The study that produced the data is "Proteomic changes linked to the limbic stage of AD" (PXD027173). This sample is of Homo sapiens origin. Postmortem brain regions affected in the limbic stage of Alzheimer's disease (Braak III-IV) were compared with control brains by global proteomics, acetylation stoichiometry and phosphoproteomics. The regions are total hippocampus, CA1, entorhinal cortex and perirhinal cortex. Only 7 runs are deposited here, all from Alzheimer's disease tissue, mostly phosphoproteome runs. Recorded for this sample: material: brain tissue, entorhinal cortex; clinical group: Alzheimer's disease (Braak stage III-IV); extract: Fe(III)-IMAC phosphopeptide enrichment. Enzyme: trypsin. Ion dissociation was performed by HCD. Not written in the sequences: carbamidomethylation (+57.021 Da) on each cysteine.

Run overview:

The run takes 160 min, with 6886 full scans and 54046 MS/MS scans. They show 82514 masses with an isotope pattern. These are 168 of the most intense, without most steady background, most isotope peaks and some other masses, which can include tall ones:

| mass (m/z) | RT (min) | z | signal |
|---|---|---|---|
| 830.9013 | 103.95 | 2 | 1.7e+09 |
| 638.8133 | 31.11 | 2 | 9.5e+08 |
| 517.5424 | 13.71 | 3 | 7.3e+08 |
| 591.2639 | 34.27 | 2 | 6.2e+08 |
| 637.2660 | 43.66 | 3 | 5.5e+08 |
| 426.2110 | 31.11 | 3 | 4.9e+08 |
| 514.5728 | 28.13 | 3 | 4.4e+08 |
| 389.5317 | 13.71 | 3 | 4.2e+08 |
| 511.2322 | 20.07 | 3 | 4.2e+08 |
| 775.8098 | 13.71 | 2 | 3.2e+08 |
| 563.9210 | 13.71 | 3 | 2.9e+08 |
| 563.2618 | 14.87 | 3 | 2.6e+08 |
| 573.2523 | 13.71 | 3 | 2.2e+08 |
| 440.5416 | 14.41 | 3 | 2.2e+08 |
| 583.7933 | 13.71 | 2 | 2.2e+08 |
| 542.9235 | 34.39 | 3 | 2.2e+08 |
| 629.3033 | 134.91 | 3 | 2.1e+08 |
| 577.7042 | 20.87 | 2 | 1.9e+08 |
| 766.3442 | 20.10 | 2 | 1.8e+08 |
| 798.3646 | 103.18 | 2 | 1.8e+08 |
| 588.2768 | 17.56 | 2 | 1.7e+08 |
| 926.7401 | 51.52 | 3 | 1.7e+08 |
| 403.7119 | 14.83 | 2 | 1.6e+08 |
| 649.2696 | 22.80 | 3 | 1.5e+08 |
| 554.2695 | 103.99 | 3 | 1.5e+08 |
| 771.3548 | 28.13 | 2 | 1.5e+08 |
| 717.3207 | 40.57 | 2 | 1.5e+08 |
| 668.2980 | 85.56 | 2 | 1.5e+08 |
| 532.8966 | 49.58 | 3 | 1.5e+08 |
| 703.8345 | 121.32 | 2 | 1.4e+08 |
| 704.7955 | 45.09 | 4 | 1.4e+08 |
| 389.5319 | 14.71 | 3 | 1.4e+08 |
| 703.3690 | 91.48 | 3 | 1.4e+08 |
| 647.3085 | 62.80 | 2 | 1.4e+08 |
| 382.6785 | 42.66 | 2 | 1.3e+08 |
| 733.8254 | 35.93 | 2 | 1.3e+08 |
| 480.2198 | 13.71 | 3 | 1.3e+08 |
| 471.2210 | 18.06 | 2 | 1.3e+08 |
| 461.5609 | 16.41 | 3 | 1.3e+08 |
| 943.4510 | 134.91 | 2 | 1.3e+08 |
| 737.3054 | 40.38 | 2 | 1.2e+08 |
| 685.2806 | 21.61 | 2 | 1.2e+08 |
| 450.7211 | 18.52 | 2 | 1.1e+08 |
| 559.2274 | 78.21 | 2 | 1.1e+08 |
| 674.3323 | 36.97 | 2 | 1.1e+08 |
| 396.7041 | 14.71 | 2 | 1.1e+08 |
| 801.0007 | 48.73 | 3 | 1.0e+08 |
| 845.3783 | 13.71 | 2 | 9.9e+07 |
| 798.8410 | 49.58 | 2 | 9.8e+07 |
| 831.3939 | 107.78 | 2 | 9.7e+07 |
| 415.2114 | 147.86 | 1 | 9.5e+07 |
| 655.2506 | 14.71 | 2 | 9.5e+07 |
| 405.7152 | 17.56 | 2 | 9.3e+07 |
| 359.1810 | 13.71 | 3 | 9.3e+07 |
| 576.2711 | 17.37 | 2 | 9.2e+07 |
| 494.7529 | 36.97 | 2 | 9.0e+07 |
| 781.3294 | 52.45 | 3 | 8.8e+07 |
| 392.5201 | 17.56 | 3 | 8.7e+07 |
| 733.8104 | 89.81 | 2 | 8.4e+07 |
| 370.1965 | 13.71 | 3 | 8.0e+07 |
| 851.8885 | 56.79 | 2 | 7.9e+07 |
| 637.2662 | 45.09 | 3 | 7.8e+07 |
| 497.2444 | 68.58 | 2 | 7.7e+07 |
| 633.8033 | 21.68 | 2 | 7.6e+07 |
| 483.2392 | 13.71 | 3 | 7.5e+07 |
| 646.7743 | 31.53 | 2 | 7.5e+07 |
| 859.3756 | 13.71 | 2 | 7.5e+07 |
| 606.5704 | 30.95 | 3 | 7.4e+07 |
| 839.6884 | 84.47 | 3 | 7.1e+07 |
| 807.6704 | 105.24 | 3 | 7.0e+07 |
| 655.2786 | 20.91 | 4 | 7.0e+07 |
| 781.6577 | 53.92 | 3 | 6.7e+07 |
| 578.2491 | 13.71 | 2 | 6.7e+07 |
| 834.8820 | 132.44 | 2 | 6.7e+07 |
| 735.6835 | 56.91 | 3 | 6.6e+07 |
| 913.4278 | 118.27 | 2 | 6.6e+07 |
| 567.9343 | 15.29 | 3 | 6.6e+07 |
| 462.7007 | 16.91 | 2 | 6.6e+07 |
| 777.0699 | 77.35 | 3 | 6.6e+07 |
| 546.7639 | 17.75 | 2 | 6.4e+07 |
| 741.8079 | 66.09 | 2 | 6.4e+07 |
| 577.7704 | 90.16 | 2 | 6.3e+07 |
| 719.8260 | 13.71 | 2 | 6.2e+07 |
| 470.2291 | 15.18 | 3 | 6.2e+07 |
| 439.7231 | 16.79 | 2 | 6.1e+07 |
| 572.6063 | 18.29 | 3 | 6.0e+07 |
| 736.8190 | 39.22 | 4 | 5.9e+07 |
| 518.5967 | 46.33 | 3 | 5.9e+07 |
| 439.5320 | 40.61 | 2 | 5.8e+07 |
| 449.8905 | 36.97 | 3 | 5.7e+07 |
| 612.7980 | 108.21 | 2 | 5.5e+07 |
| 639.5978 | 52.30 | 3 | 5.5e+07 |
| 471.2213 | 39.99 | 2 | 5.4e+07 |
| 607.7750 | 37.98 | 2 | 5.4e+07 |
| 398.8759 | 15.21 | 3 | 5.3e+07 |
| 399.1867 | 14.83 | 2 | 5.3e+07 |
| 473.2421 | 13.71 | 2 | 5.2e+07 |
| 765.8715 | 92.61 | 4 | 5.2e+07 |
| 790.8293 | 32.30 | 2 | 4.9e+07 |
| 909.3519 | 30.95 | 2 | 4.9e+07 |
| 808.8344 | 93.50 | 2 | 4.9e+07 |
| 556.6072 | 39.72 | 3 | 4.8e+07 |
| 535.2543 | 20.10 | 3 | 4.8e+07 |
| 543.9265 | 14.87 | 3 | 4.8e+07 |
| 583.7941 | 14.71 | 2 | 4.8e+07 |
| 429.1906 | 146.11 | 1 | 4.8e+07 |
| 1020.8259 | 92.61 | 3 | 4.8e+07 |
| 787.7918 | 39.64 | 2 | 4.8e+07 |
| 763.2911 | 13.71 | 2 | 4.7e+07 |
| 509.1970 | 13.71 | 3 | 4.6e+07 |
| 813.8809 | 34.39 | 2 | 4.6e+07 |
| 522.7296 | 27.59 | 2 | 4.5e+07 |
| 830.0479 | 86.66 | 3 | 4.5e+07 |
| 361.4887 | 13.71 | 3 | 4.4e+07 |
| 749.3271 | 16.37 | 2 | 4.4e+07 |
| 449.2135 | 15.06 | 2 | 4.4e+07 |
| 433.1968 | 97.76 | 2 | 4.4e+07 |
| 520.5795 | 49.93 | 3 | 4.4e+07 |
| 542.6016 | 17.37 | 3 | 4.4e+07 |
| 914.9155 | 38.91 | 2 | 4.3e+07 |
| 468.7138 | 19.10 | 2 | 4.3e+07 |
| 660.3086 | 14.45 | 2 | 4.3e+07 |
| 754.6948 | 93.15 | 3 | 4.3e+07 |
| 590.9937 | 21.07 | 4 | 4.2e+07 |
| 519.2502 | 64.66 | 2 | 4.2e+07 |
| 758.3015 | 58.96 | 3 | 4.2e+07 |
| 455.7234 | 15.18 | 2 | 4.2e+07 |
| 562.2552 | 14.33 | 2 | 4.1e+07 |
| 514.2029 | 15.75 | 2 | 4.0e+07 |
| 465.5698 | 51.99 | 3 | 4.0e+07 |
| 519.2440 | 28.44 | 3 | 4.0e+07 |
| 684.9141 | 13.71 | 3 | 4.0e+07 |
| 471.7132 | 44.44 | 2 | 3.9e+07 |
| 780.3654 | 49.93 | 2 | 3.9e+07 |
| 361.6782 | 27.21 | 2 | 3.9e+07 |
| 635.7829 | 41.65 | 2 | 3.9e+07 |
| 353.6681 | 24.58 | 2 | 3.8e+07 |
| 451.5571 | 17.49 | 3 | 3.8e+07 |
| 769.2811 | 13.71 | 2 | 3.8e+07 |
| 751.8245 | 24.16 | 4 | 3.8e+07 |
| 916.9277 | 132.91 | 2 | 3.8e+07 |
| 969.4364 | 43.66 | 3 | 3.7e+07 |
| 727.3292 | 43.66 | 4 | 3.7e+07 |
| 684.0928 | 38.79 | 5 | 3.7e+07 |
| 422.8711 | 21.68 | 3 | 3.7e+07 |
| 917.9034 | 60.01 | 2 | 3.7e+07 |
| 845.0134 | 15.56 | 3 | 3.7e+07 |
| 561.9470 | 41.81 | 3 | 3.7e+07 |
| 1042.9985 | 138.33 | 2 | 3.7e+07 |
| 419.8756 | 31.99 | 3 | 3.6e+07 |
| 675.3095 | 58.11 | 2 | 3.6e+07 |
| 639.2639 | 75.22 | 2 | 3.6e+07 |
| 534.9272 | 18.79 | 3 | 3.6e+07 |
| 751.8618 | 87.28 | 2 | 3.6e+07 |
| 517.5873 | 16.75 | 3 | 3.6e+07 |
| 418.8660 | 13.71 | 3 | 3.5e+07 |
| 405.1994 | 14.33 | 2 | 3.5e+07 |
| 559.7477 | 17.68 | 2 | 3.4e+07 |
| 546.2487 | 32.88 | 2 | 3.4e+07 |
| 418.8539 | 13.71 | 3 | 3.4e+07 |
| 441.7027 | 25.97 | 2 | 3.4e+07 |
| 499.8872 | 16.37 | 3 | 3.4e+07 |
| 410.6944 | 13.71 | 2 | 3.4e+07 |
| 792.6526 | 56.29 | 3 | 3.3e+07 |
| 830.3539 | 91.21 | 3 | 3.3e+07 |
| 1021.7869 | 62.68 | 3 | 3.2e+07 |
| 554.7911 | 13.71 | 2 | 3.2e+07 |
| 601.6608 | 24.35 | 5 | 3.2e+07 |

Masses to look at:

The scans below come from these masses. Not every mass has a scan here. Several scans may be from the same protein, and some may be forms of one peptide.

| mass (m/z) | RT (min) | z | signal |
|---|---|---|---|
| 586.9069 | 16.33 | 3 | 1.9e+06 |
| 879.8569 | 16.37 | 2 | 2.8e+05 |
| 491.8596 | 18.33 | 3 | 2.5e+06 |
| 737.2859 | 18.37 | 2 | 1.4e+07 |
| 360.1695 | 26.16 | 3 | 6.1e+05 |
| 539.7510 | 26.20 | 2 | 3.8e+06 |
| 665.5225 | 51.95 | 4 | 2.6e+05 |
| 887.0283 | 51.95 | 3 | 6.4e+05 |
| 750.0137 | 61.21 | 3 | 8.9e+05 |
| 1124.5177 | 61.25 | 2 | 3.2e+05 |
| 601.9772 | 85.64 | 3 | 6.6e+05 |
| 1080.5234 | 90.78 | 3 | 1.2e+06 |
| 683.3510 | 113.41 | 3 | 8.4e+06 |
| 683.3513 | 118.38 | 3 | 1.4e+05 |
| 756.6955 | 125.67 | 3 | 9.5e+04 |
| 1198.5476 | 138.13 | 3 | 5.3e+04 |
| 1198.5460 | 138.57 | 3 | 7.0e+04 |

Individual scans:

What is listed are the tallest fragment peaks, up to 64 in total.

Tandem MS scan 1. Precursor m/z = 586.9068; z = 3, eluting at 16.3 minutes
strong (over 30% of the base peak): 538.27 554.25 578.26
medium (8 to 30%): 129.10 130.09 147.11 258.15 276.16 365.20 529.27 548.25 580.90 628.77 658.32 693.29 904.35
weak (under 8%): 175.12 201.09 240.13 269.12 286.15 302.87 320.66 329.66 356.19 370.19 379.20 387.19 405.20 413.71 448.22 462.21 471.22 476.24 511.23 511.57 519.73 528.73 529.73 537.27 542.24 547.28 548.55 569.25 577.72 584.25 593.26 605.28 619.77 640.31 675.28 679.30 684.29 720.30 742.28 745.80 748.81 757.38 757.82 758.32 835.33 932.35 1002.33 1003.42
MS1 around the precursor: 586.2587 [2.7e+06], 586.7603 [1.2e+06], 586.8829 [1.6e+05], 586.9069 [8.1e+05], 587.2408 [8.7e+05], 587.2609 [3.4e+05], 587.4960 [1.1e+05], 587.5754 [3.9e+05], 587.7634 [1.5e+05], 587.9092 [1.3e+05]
Rank 1: ERDKEVS[Phospho]DDEAEEK
Posterior probability: 0.99
From: Heat shock protein HSP 90-alpha (HSP90AA1, P07900)
Matched peaks: 129.10: y1-H2O, 130.09: y1-NH3, 147.11: y1, 201.09: int EA, 258.15: y2-H2O, 269.12: b2-NH3, 276.16: y2, 286.15: b2, 320.66: b5-H2O(2+), 329.66: b5(2+), 370.19: b6-H2O(2+), 379.20: b6(2+), 387.19: y3-H2O, 405.20: y3, 413.71: b7-H3PO4(2+), 471.22: b8-H3PO4(2+), 476.24: y4, 528.73: b9-H3PO4(2+), 529.27: b4, 554.25: parent-H3PO4(3+), 577.72: b9(2+), 580.90: parent-H2O(3+), 593.26: b10-H3PO4(2+), 605.28: y5, 628.77: b11-H3PO4(2+), 640.31: b5-H2O, 658.32: b5, 693.29: b12-H3PO4(2+), 720.30: y6, 742.28: b12(2+), 757.38: b6, 757.82: b13-H3PO4(2+), 758.32: b13-H3PO4(2+) iso1, 835.33: y7, 904.35: y8-H3PO4, 1002.33: y8, 1003.42: y9-H3PO4

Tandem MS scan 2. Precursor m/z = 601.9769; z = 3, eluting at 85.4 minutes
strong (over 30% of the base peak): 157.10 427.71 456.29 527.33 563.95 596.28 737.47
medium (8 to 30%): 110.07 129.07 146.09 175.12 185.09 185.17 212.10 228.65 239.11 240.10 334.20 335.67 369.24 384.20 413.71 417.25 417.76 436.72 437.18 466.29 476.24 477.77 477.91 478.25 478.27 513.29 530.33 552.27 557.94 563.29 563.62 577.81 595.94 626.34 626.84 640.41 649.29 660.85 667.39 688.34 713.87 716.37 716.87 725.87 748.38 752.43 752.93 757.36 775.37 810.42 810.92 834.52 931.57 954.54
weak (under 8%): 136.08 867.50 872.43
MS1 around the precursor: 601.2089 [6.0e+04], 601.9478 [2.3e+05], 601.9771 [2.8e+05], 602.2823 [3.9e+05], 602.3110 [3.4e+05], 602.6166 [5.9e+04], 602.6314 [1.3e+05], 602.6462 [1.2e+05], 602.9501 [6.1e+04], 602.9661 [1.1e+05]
Rank 1: SPPIHSSS[Phospho]PPPIAPLAR
Posterior probability: 0.40
Could also be: SPPIHS[Phospho]SSPPPIAPLAR (confidence 0.35); SPPIHSS[Phospho]SPPPIAPLAR (confidence 0.20)
These differ only in where the modification sits.
From: SH3-containing GRB2-like protein 3-interacting protein 1 (SGIP1, Q9BQI5)
Matched peaks (top candidate): 110.07: imm(H), 157.10: a2, 175.12: y1, 185.09: b2, 228.65: y4(2+), 369.24: y7(2+), 417.76: y8(2+), 436.72: b9-H3PO4(2+), 437.18: b8(2+), 456.29: y4, 466.29: y9(2+), 527.33: y5, 640.41: y6, 688.34: b7-H2O, 737.47: y7, 775.37: b8-H3PO4, 810.42: y15(2+), 834.52: y8, 872.43: b9-H3PO4, 931.57: y9

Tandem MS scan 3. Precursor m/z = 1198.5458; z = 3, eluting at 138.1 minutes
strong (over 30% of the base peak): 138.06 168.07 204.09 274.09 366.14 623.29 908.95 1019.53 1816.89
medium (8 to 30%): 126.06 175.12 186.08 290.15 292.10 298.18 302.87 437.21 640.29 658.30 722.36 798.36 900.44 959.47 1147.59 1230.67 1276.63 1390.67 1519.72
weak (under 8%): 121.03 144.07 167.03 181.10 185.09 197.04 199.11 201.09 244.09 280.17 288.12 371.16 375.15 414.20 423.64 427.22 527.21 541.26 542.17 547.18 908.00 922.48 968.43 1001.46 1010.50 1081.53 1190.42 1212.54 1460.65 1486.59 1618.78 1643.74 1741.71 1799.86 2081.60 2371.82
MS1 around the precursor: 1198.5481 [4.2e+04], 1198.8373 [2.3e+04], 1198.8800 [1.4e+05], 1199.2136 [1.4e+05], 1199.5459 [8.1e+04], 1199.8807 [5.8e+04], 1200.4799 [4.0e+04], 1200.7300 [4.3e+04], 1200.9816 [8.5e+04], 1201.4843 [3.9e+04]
Rank 1: AESTSSIS[Phospho]STN[Deamidated]SLSAATTPTVENEQPSLVWFDR
Posterior probability: 0.50
Could also be: AESTSS[Phospho]ISSTNSLSAATTPTVENEQPSLVWFDR selected as M+1 (confidence 0.10); AESTS[Phospho]SISSTNSLSAATTPTVENEQPSLVWFDR selected as M+1 (confidence 0.10); AESTSSIS[Phospho]STNSLSAATTPTVENEQPSLVWFDR selected as M+1 (confidence 0.05)
From: SH3-containing GRB2-like protein 3-interacting protein 1 (SGIP1, Q9BQI5), if the peptide is right
Matched peaks (top candidate): 175.12: y1, 181.10: int TP-H2O, 185.09: int PS, 199.11: int TP, 201.09: b2, 244.09: int EN, 280.17: int PTV-H2O, 288.12: b3, 290.15: y2, 298.18: int PTV, 371.16: b4-H2O, 427.22: int PTVE, 437.21: y3, 541.26: int PTVEN, 623.29: y4, 658.30: b7-H2O, 722.36: y5, 900.44: y15-NH3(2+), 908.95: y15(2+), 922.48: y7, 959.47: y16(2+), 1019.53: y8, 1147.59: y9, 1276.63: y10, 1390.67: y11, 1486.59: b15-H2O, 1519.72: y12, 1618.78: y13, 1799.86: y15-NH3, 1816.89: y15

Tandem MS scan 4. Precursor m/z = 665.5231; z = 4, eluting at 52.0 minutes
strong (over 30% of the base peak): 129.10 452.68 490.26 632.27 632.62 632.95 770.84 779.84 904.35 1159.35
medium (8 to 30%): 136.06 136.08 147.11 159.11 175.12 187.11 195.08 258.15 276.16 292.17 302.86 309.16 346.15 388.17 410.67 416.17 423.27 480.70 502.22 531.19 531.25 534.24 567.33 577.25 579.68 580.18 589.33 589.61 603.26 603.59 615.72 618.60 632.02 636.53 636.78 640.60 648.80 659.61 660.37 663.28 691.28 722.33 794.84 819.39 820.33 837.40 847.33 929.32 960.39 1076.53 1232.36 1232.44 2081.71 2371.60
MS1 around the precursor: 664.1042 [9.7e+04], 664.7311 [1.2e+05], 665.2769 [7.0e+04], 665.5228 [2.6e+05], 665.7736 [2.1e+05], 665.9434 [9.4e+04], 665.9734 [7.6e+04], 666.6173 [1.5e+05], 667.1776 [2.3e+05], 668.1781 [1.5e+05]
Rank 1: EEKESEDKPEIEDVGS[Phospho]DEEEEK
Posterior probability: 0.90
From: Heat shock protein HSP 90-alpha (HSP90AA1, P07900)
Matched peaks: 129.10: y1-H2O, 147.11: y1, 258.15: y2-H2O, 276.16: y2, 452.68: y8-H3PO4(2+), 502.22: y9-H3PO4(2+), 534.24: y4, 603.26: b5, 648.80: b11-H2O(2+), 663.28: y5, 722.33: b12(2+), 770.84: b13-H2O(2+), 779.84: b13(2+), 847.33: b7, 904.35: y8-H3PO4

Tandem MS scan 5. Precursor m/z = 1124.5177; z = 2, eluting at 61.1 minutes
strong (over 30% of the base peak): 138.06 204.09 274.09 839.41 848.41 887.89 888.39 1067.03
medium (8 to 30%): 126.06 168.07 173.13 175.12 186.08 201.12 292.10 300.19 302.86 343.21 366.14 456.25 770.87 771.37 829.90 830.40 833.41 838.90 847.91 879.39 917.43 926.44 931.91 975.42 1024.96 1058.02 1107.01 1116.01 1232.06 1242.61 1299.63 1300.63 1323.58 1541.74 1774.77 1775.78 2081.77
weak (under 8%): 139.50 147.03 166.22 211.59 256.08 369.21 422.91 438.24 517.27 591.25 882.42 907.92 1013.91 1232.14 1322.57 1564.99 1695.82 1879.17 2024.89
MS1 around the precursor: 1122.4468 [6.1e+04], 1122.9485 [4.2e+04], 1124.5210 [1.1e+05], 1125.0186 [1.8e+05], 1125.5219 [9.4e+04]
Rank 1: TVVSSPGPGS[Phospho]GPGPGTTSGASSPAR
Posterior probability: 0.40
Could also be: TVVSS[Phospho]PGPGSGPGPGTTSGASSPAR (confidence 0.40)
These differ only in where the modification sits.
From: SH3-containing GRB2-like protein 3-interacting protein 1 (SGIP1, Q9BQI5)
Matched peaks (top candidate): 173.13: a2, 175.12: y1, 201.12: b2, 300.19: b3, 343.21: y3, 369.21: b4-H2O, 456.25: b5-H2O, 517.27: y5, 833.41: y9, 838.90: y20-H3PO4(2+), 882.42: y21-H3PO4(2+), 887.89: y20(2+), 917.43: y10-NH3, 1116.01: parent-NH3(2+), 1242.61: y14, 1299.63: y15, 1300.63: y15 iso1, 1774.77: y20, 1775.78: y20 iso1

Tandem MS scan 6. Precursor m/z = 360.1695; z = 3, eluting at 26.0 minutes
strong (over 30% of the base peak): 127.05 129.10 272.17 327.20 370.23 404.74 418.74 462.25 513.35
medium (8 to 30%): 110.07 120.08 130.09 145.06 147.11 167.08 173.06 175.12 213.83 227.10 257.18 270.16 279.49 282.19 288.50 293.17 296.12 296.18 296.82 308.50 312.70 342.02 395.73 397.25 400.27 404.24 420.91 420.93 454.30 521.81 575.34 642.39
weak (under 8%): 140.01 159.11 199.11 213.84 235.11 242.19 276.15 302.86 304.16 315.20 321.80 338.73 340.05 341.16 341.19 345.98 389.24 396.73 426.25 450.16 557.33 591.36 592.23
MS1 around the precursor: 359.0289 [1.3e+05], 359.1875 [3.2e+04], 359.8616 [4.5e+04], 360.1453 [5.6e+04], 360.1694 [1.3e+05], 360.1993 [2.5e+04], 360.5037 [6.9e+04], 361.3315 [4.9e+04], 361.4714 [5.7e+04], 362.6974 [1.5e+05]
Rank 1: GDS[Phospho]PELKPR
Posterior probability: 0.99
From: Disabled homolog 2-interacting protein (DAB2IP, Q5VWQ8)
Matched peaks: 145.06: a2, 173.06: b2, 175.12: y1, 257.18: y4(2+), 272.17: y2, 312.70: y5-H2O(2+), 340.05: b3, 341.16: y8(3+), 370.23: y6(2+), 400.27: y3, 404.74: y7-H3PO4(2+), 462.25: y8-H3PO4(2+), 513.35: y4, 642.39: y5

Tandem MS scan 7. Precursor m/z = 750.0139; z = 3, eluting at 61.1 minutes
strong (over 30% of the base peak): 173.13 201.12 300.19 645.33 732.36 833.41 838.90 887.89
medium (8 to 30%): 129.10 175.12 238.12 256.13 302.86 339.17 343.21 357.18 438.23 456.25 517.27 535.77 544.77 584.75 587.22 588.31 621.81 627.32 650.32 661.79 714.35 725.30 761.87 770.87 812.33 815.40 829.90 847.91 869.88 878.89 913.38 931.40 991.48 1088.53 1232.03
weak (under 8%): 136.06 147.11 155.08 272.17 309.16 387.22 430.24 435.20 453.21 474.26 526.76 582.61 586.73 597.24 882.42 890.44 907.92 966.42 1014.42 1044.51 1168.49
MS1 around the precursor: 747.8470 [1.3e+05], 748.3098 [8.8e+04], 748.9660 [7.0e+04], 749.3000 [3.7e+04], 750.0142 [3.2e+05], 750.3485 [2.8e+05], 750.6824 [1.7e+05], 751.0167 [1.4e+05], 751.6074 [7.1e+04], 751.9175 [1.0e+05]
Rank 1: TVVSSPGPGS[Phospho]GPGPGTTSGASSPAR
Posterior probability: 0.85
Could also be: TVVSS[Phospho]PGPGSGPGPGTTSGASSPAR (confidence 0.05)
These differ only in where the modification sits.
From: SH3-containing GRB2-like protein 3-interacting protein 1 (SGIP1, Q9BQI5)
Matched peaks (top candidate): 155.08: int PG, 173.13: a2, 175.12: y1, 201.12: b2, 238.12: int PGT-H2O, 256.13: int PGT, 300.19: b3, 309.16: int PGPG, 339.17: int SPGP, 343.21: y3, 357.18: int PGTT, 387.22: b4, 430.24: y4, 456.25: b5-H2O, 474.26: b5, 517.27: y5, 535.77: y12-H2O(2+), 544.77: y12(2+), 588.31: y6, 621.81: y14(2+), 627.32: y7-H2O, 645.33: y7, 650.32: y15(2+), 714.35: y8-H2O, 725.30: y16-NH3(2+), 732.36: y8, 761.87: y18-H3PO4(2+), 815.40: y9-H2O, 833.41: y9, 838.90: y20-H3PO4(2+), 878.89: y20-H2O(2+), 882.42: y21-H3PO4(2+), 887.89: y20(2+), 931.40: y21(2+), 966.42: y22-NH3(2+), 991.48: y11, 1088.53: y12

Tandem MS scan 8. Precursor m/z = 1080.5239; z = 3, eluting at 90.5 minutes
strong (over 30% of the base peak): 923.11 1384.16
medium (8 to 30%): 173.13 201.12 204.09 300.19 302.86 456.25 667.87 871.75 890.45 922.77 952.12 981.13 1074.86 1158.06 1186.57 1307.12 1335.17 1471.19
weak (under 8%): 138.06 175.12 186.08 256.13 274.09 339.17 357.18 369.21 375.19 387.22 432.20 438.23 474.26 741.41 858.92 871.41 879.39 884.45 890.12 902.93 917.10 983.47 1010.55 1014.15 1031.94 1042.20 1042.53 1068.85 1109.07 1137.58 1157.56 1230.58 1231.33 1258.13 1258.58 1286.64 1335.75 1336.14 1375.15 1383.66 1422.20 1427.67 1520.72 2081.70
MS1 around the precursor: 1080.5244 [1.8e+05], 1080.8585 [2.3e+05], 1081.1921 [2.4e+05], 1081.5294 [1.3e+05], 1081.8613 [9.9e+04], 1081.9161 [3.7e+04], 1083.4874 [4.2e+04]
Against scan 7, the neutral mass is about 991.53 Da heavier. Shared peaks include that scan's b2, b3, b4, b5 and y1. Moved by the same mass, divided by the ion's charge: that scan's y20(2+) to 1383.66 (y29(2+) here).
Rank 1: TVVSSPGPGSGPGPGTTSGASS[Phospho]PARPATPLVPCR
Posterior probability: 0.70
Could also be: TVVSSPGPGSGPGPGTTSGAS[Phospho]SPARPATPLVPCR (confidence 0.15)
These differ only in where the modification sits.
From: SH3-containing GRB2-like protein 3-interacting protein 1 (SGIP1, Q9BQI5)
Matched peaks (top candidate): 173.13: a2, 175.12: y1, 201.12: b2, 256.13: int PGT, 300.19: b3, 339.17: int SPGP, 357.18: int PGTT, 369.21: b4-H2O, 387.22: b4, 432.20: y3, 456.25: b5-H2O, 474.26: b5, 667.87: y12(2+), 741.41: y6, 858.92: y16(2+), 1010.55: y9, 1074.86: parent-NH3(3+), 1157.56: y23(2+), 1375.15: y29-NH3(2+), 1383.66: y29(2+)

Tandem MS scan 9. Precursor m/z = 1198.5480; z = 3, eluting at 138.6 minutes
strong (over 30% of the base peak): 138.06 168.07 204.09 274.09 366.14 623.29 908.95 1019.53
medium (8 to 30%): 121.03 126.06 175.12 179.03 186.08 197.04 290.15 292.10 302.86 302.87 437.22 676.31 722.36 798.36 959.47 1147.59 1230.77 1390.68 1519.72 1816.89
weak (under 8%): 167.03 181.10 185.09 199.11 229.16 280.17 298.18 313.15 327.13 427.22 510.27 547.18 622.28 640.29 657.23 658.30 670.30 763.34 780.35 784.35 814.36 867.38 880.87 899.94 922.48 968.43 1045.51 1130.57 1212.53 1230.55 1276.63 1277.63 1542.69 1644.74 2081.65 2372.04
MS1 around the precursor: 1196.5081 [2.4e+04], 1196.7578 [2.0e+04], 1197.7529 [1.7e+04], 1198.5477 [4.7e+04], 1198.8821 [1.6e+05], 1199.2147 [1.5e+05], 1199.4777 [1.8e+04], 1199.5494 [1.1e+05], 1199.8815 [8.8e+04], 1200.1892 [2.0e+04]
Rank 1: AESTSSISSTNS[Phospho]LSAATTPTVENEQPSLVWFDR selected as M+1
Posterior probability: 0.30
Could also be: AESTSSISS[Phospho]TNSLSAATTPTVENEQPSLVWFDR selected as M+1 (confidence 0.25); AESTSSISSTNSLS[Phospho]AATTPTVENEQPSLVWFDR selected as M+1 (confidence 0.15); AESTSSISST[Phospho]NSLSAATTPTVENEQPSLVWFDR selected as M+1 (confidence 0.15)
These differ only in where the modification sits.
From: SH3-containing GRB2-like protein 3-interacting protein 1 (SGIP1, Q9BQI5)
Matched peaks (top candidate): 175.12: y1, 181.10: int TP-H2O, 185.09: int PS, 199.11: int TP, 280.17: int PTV-H2O, 290.15: y2, 298.18: int PTV, 313.15: int QPS, 427.22: int PTVE, 437.22: y3, 510.27: y8(2+), 623.29: y4, 658.30: b7-H2O, 670.30: int PTVENE, 676.31: b7, 722.36: y5, 763.34: b8, 899.94: y15-H2O(2+), 908.95: y15(2+), 922.48: y7, 959.47: y16(2+), 1019.53: y8, 1045.51: y18(2+), 1130.57: y9-NH3, 1147.59: y9, 1276.63: y10, 1277.63: y10 iso1, 1390.68: y11, 1519.72: y12, 1644.74: y30-NH3(2+), 1816.89: y15

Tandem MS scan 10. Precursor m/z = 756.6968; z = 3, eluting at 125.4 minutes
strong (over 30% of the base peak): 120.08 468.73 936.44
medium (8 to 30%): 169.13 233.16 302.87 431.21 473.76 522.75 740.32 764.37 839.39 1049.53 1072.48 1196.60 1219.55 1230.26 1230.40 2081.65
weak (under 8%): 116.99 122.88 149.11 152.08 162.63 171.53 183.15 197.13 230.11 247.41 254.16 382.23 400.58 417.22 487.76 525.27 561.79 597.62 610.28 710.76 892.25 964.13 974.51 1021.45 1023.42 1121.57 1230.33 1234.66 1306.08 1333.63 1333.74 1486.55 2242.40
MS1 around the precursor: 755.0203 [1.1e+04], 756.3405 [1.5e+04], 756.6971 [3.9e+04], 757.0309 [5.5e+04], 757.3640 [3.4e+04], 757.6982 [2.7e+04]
Rank 1: RPTPQDS[Phospho]PIFLPVDDTSFR
Posterior probability: 0.65
Could also be: RPT[Phospho]PQDSPIFLPVDDTSFR (confidence 0.25)
These differ only in where the modification sits.
From: Fatty acid synthase (FASN, P49327)
Matched peaks (top candidate): 120.08: imm(F), 169.13: int PV-CO, 197.13: int PV, 254.16: b2, 431.21: b8-H3PO4(2+), 468.73: y8(2+), 487.76: b9-H3PO4(2+), 525.27: y9(2+), 610.28: b10(2+), 740.32: y6, 764.37: b7-H3PO4, 839.39: y7, 936.44: y8, 974.51: b9-H3PO4, 1049.53: y9, 1072.48: b9, 1121.57: b10-H3PO4, 1196.60: y10, 1219.55: b10, 1234.66: b11-H3PO4

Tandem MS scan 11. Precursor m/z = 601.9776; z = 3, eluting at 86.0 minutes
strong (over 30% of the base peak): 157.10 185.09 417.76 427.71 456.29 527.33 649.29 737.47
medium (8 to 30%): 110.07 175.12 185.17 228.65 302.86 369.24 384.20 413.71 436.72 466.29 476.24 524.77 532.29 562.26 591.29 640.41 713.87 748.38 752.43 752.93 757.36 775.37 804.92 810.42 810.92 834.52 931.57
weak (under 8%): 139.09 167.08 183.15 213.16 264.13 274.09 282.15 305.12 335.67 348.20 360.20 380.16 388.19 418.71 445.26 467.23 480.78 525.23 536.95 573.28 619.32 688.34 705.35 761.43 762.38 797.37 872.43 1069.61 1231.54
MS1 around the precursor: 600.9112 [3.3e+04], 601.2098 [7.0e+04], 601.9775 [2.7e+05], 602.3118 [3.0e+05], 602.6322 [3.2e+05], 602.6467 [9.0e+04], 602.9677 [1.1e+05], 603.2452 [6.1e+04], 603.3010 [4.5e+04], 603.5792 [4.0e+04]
Rank 1: SPPIHSSS[Phospho]PPPIAPLAR
Posterior probability: 0.60
Could also be: SPPIHSS[Phospho]SPPPIAPLAR (confidence 0.35)
These differ only in where the modification sits.
From: SH3-containing GRB2-like protein 3-interacting protein 1 (SGIP1, Q9BQI5)
Matched peaks (top candidate): 110.07: imm(H), 157.10: a2, 167.08: b2-H2O, 175.12: y1, 185.09: b2, 228.65: y4(2+), 264.13: b3-H2O, 282.15: b3, 348.20: int PIH, 369.24: y7(2+), 388.19: b8-H3PO4(2+), 417.76: y8(2+), 436.72: b9-H3PO4(2+), 445.26: int PPIH, 456.29: y4, 466.29: y9(2+), 525.23: b10-H2O(2+), 527.33: y5, 532.29: b5, 619.32: b6, 640.41: y6, 688.34: b7-H2O, 705.35: y13(2+), 737.47: y7, 761.43: y15-H3PO4(2+), 775.37: b8-H3PO4, 810.42: y15(2+), 810.92: y15(2+) iso1, 834.52: y8, 872.43: b9-H3PO4, 931.57: y9

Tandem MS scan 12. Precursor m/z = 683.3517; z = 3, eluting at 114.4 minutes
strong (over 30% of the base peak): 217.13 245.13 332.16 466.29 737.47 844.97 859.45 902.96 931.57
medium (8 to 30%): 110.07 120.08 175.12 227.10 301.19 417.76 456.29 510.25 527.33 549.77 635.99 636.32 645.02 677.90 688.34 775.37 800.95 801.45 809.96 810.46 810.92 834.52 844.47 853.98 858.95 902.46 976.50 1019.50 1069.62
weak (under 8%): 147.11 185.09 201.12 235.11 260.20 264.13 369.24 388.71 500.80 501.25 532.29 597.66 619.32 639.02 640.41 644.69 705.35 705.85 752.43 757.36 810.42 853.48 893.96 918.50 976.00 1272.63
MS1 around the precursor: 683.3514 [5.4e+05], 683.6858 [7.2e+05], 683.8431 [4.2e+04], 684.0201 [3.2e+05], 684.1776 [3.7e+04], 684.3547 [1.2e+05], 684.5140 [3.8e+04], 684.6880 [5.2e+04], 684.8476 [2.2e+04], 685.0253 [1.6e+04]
Rank 1: PFSPPIHSSS[Phospho]PPPIAPLAR
Posterior probability: 0.65
Could also be: PFSPPIHS[Phospho]SSPPPIAPLAR (confidence 0.25); PFSPPIHSS[Phospho]SPPPIAPLAR (confidence 0.10)
These differ only in where the modification sits.
From: SH3-containing GRB2-like protein 3-interacting protein 1 (SGIP1, Q9BQI5)
Matched peaks (top candidate): 110.07: imm(H), 120.08: imm(F), 175.12: y1, 185.09: int SP, 217.13: a2, 235.11: int FS, 245.13: b2, 332.16: b3, 369.24: y7(2+), 388.71: b7(2+), 417.76: y8(2+), 456.29: y4, 466.29: y9(2+), 500.80: y10-H3PO4(2+), 510.25: b10-H3PO4(2+), 527.33: y5, 532.29: int PPIHS, 619.32: int PPIHSS, 640.41: y6, 705.35: y13(2+), 705.85: y13(2+) iso1, 737.47: y7, 809.96: y16-H3PO4(2+), 810.42: y15(2+), 810.46: y16-H3PO4(2+) iso1, 834.52: y8, 853.48: y17-H3PO4(2+), 853.98: y17-H3PO4(2+) iso1, 858.95: y16(2+), 859.45: y16(2+) iso1, 902.46: y17(2+), 902.96: y17(2+) iso1, 931.57: y9, 976.00: y18(2+), 976.50: y18(2+) iso1, 1019.50: b10-H3PO4, 1272.63: y12

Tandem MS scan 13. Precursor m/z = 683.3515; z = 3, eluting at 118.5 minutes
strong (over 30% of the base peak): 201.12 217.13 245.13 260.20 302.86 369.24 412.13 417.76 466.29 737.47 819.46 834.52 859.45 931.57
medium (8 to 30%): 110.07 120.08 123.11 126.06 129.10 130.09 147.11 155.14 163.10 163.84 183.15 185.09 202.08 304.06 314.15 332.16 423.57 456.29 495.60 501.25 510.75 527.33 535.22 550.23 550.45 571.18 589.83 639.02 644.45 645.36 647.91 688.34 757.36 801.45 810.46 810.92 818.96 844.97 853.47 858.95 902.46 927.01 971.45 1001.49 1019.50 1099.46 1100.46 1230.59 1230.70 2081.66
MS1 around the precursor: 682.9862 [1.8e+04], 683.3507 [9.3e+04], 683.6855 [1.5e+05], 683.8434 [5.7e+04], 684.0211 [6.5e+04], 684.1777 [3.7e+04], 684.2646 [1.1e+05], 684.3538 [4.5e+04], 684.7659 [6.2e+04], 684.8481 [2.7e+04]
Rank 1: PFS[Phospho]PPIHSSSPPPIAPLAR
Posterior probability: 0.50
Could also be: PFSPPIHS[Phospho]SSPPPIAPLAR (confidence 0.35)
These differ only in where the modification sits.
From: SH3-containing GRB2-like protein 3-interacting protein 1 (SGIP1, Q9BQI5)
Matched peaks (top candidate): 110.07: imm(H), 120.08: imm(F), 185.09: int SP, 217.13: a2, 245.13: b2, 314.15: b3-H3PO4, 369.24: y7(2+), 412.13: b3, 417.76: y8(2+), 456.29: y4, 466.29: y9(2+), 527.33: y5, 550.23: b10-H2O(2+), 737.47: y7, 818.96: y16(2+), 819.46: y16(2+) iso1, 834.52: y8, 853.47: y17-H3PO4(2+), 902.46: y17(2+), 927.01: y18-H3PO4(2+), 931.57: y9, 1019.50: b10-H3PO4, 1099.46: b10-H2O, 1100.46: b10-H2O iso1

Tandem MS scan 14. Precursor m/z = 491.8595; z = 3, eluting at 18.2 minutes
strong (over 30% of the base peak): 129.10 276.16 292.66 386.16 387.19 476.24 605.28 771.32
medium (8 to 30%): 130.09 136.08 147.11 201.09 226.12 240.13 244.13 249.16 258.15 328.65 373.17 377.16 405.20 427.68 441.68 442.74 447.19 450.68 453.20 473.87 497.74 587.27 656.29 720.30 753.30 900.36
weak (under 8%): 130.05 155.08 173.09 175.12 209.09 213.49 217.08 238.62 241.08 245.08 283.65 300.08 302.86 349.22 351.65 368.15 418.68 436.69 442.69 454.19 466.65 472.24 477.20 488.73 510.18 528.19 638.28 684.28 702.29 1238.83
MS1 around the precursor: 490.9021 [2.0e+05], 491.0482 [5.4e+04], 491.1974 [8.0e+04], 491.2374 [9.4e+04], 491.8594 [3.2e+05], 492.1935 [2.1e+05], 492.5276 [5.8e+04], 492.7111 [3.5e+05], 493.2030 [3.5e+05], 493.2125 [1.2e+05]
Against scan 1, this peptide measures about 285.14 Da lighter. Recurring here: scan 1's y1, y2, y3, y4, y5 and y6. Shifted by that mass: that scan's b4 to 244.13 (b2 here), b5 to 373.17 (b3 here), b6 to 472.24 (b4 here).
Rank 1: DKEVS[Phospho]DDEAEEK
Posterior probability: 0.99
From: Heat shock protein HSP 90-alpha (HSP90AA1, P07900)
Matched peaks: 129.10: y1-H2O, 130.09: y1-NH3, 147.11: y1, 173.09: int EA-CO, 201.09: int EA, 217.08: int DE-CO, 226.12: b2-H2O, 238.62: y4(2+), 244.13: b2, 245.08: int DE, 258.15: y2-H2O, 276.16: y2, 328.65: b6-H3PO4(2+), 351.65: y6-H2O(2+), 373.17: b3, 386.16: b7-H3PO4(2+), 387.19: y3-H2O, 405.20: y3, 450.68: b8-H3PO4(2+), 472.24: b4, 476.24: y4, 587.27: y5-H2O, 605.28: y5, 656.29: b6-H3PO4, 702.29: y6-H2O, 720.30: y6, 771.32: b7-H3PO4, 900.36: b8-H3PO4

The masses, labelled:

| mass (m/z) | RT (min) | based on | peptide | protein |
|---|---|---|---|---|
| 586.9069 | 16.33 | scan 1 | ERDKEVS[Phospho]DDEAEEK | HSP90AA1 |
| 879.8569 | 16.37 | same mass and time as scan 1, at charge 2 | ERDKEVS[Phospho]DDEAEEK | HSP90AA1 |
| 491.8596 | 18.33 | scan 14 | DKEVS[Phospho]DDEAEEK | HSP90AA1 |
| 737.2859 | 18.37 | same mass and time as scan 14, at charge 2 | DKEVS[Phospho]DDEAEEK | HSP90AA1 |
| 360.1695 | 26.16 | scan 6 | GDS[Phospho]PELKPR | DAB2IP |
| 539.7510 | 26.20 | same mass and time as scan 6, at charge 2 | GDS[Phospho]PELKPR | DAB2IP |
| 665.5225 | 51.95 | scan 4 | EEKESEDKPEIEDVGS[Phospho]DEEEEK | HSP90AA1 |
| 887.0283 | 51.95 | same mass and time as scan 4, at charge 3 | EEKESEDKPEIEDVGS[Phospho]DEEEEK | HSP90AA1 |
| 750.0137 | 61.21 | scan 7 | TVVSSPGPGS[Phospho]GPGPGTTSGASSPAR (site uncertain) | SGIP1 |
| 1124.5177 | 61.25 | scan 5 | TVVSSPGPGS[Phospho]GPGPGTTSGASSPAR (site uncertain) | SGIP1 |
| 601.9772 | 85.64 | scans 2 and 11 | SPPIHSSS[Phospho]PPPIAPLAR (site uncertain) | SGIP1 |
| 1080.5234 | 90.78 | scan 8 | TVVSSPGPGSGPGPGTTSGASS[Phospho]PARPATPLVPCR (site uncertain) | SGIP1 |
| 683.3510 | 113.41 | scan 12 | PFSPPIHSSS[Phospho]PPPIAPLAR (site uncertain) | SGIP1 |
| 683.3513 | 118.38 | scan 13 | PFS[Phospho]PPIHSSSPPPIAPLAR (site uncertain) | SGIP1 |
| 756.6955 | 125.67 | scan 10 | RPTPQDS[Phospho]PIFLPVDDTSFR (site uncertain) | FASN |
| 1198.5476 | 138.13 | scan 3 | AESTSSIS[Phospho]STN[Deamidated]SLSAATTPTVENEQPSLVWFDR (only a guess) | SGIP1, if the peptide is right |
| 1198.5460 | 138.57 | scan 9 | AESTSSISSTNS[Phospho]LSAATTPTVENEQPSLVWFDR selected as M+1 (site uncertain) | SGIP1 |

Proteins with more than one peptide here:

- Scans 1, 4 and 14: 3 peptides of Heat shock protein HSP 90-alpha (HSP90AA1, P07900). These scans cover residues 225-238 and 248-269 of its 732 residues.
- Scans 2, 5, 7, 8, 9, 11, 12 and 13: 5 peptides of SH3-containing GRB2-like protein 3-interacting protein 1 (SGIP1, Q9BQI5). These scans cover residues 421-454 and 484-535 of its 828 residues. Scan 3 may belong here too.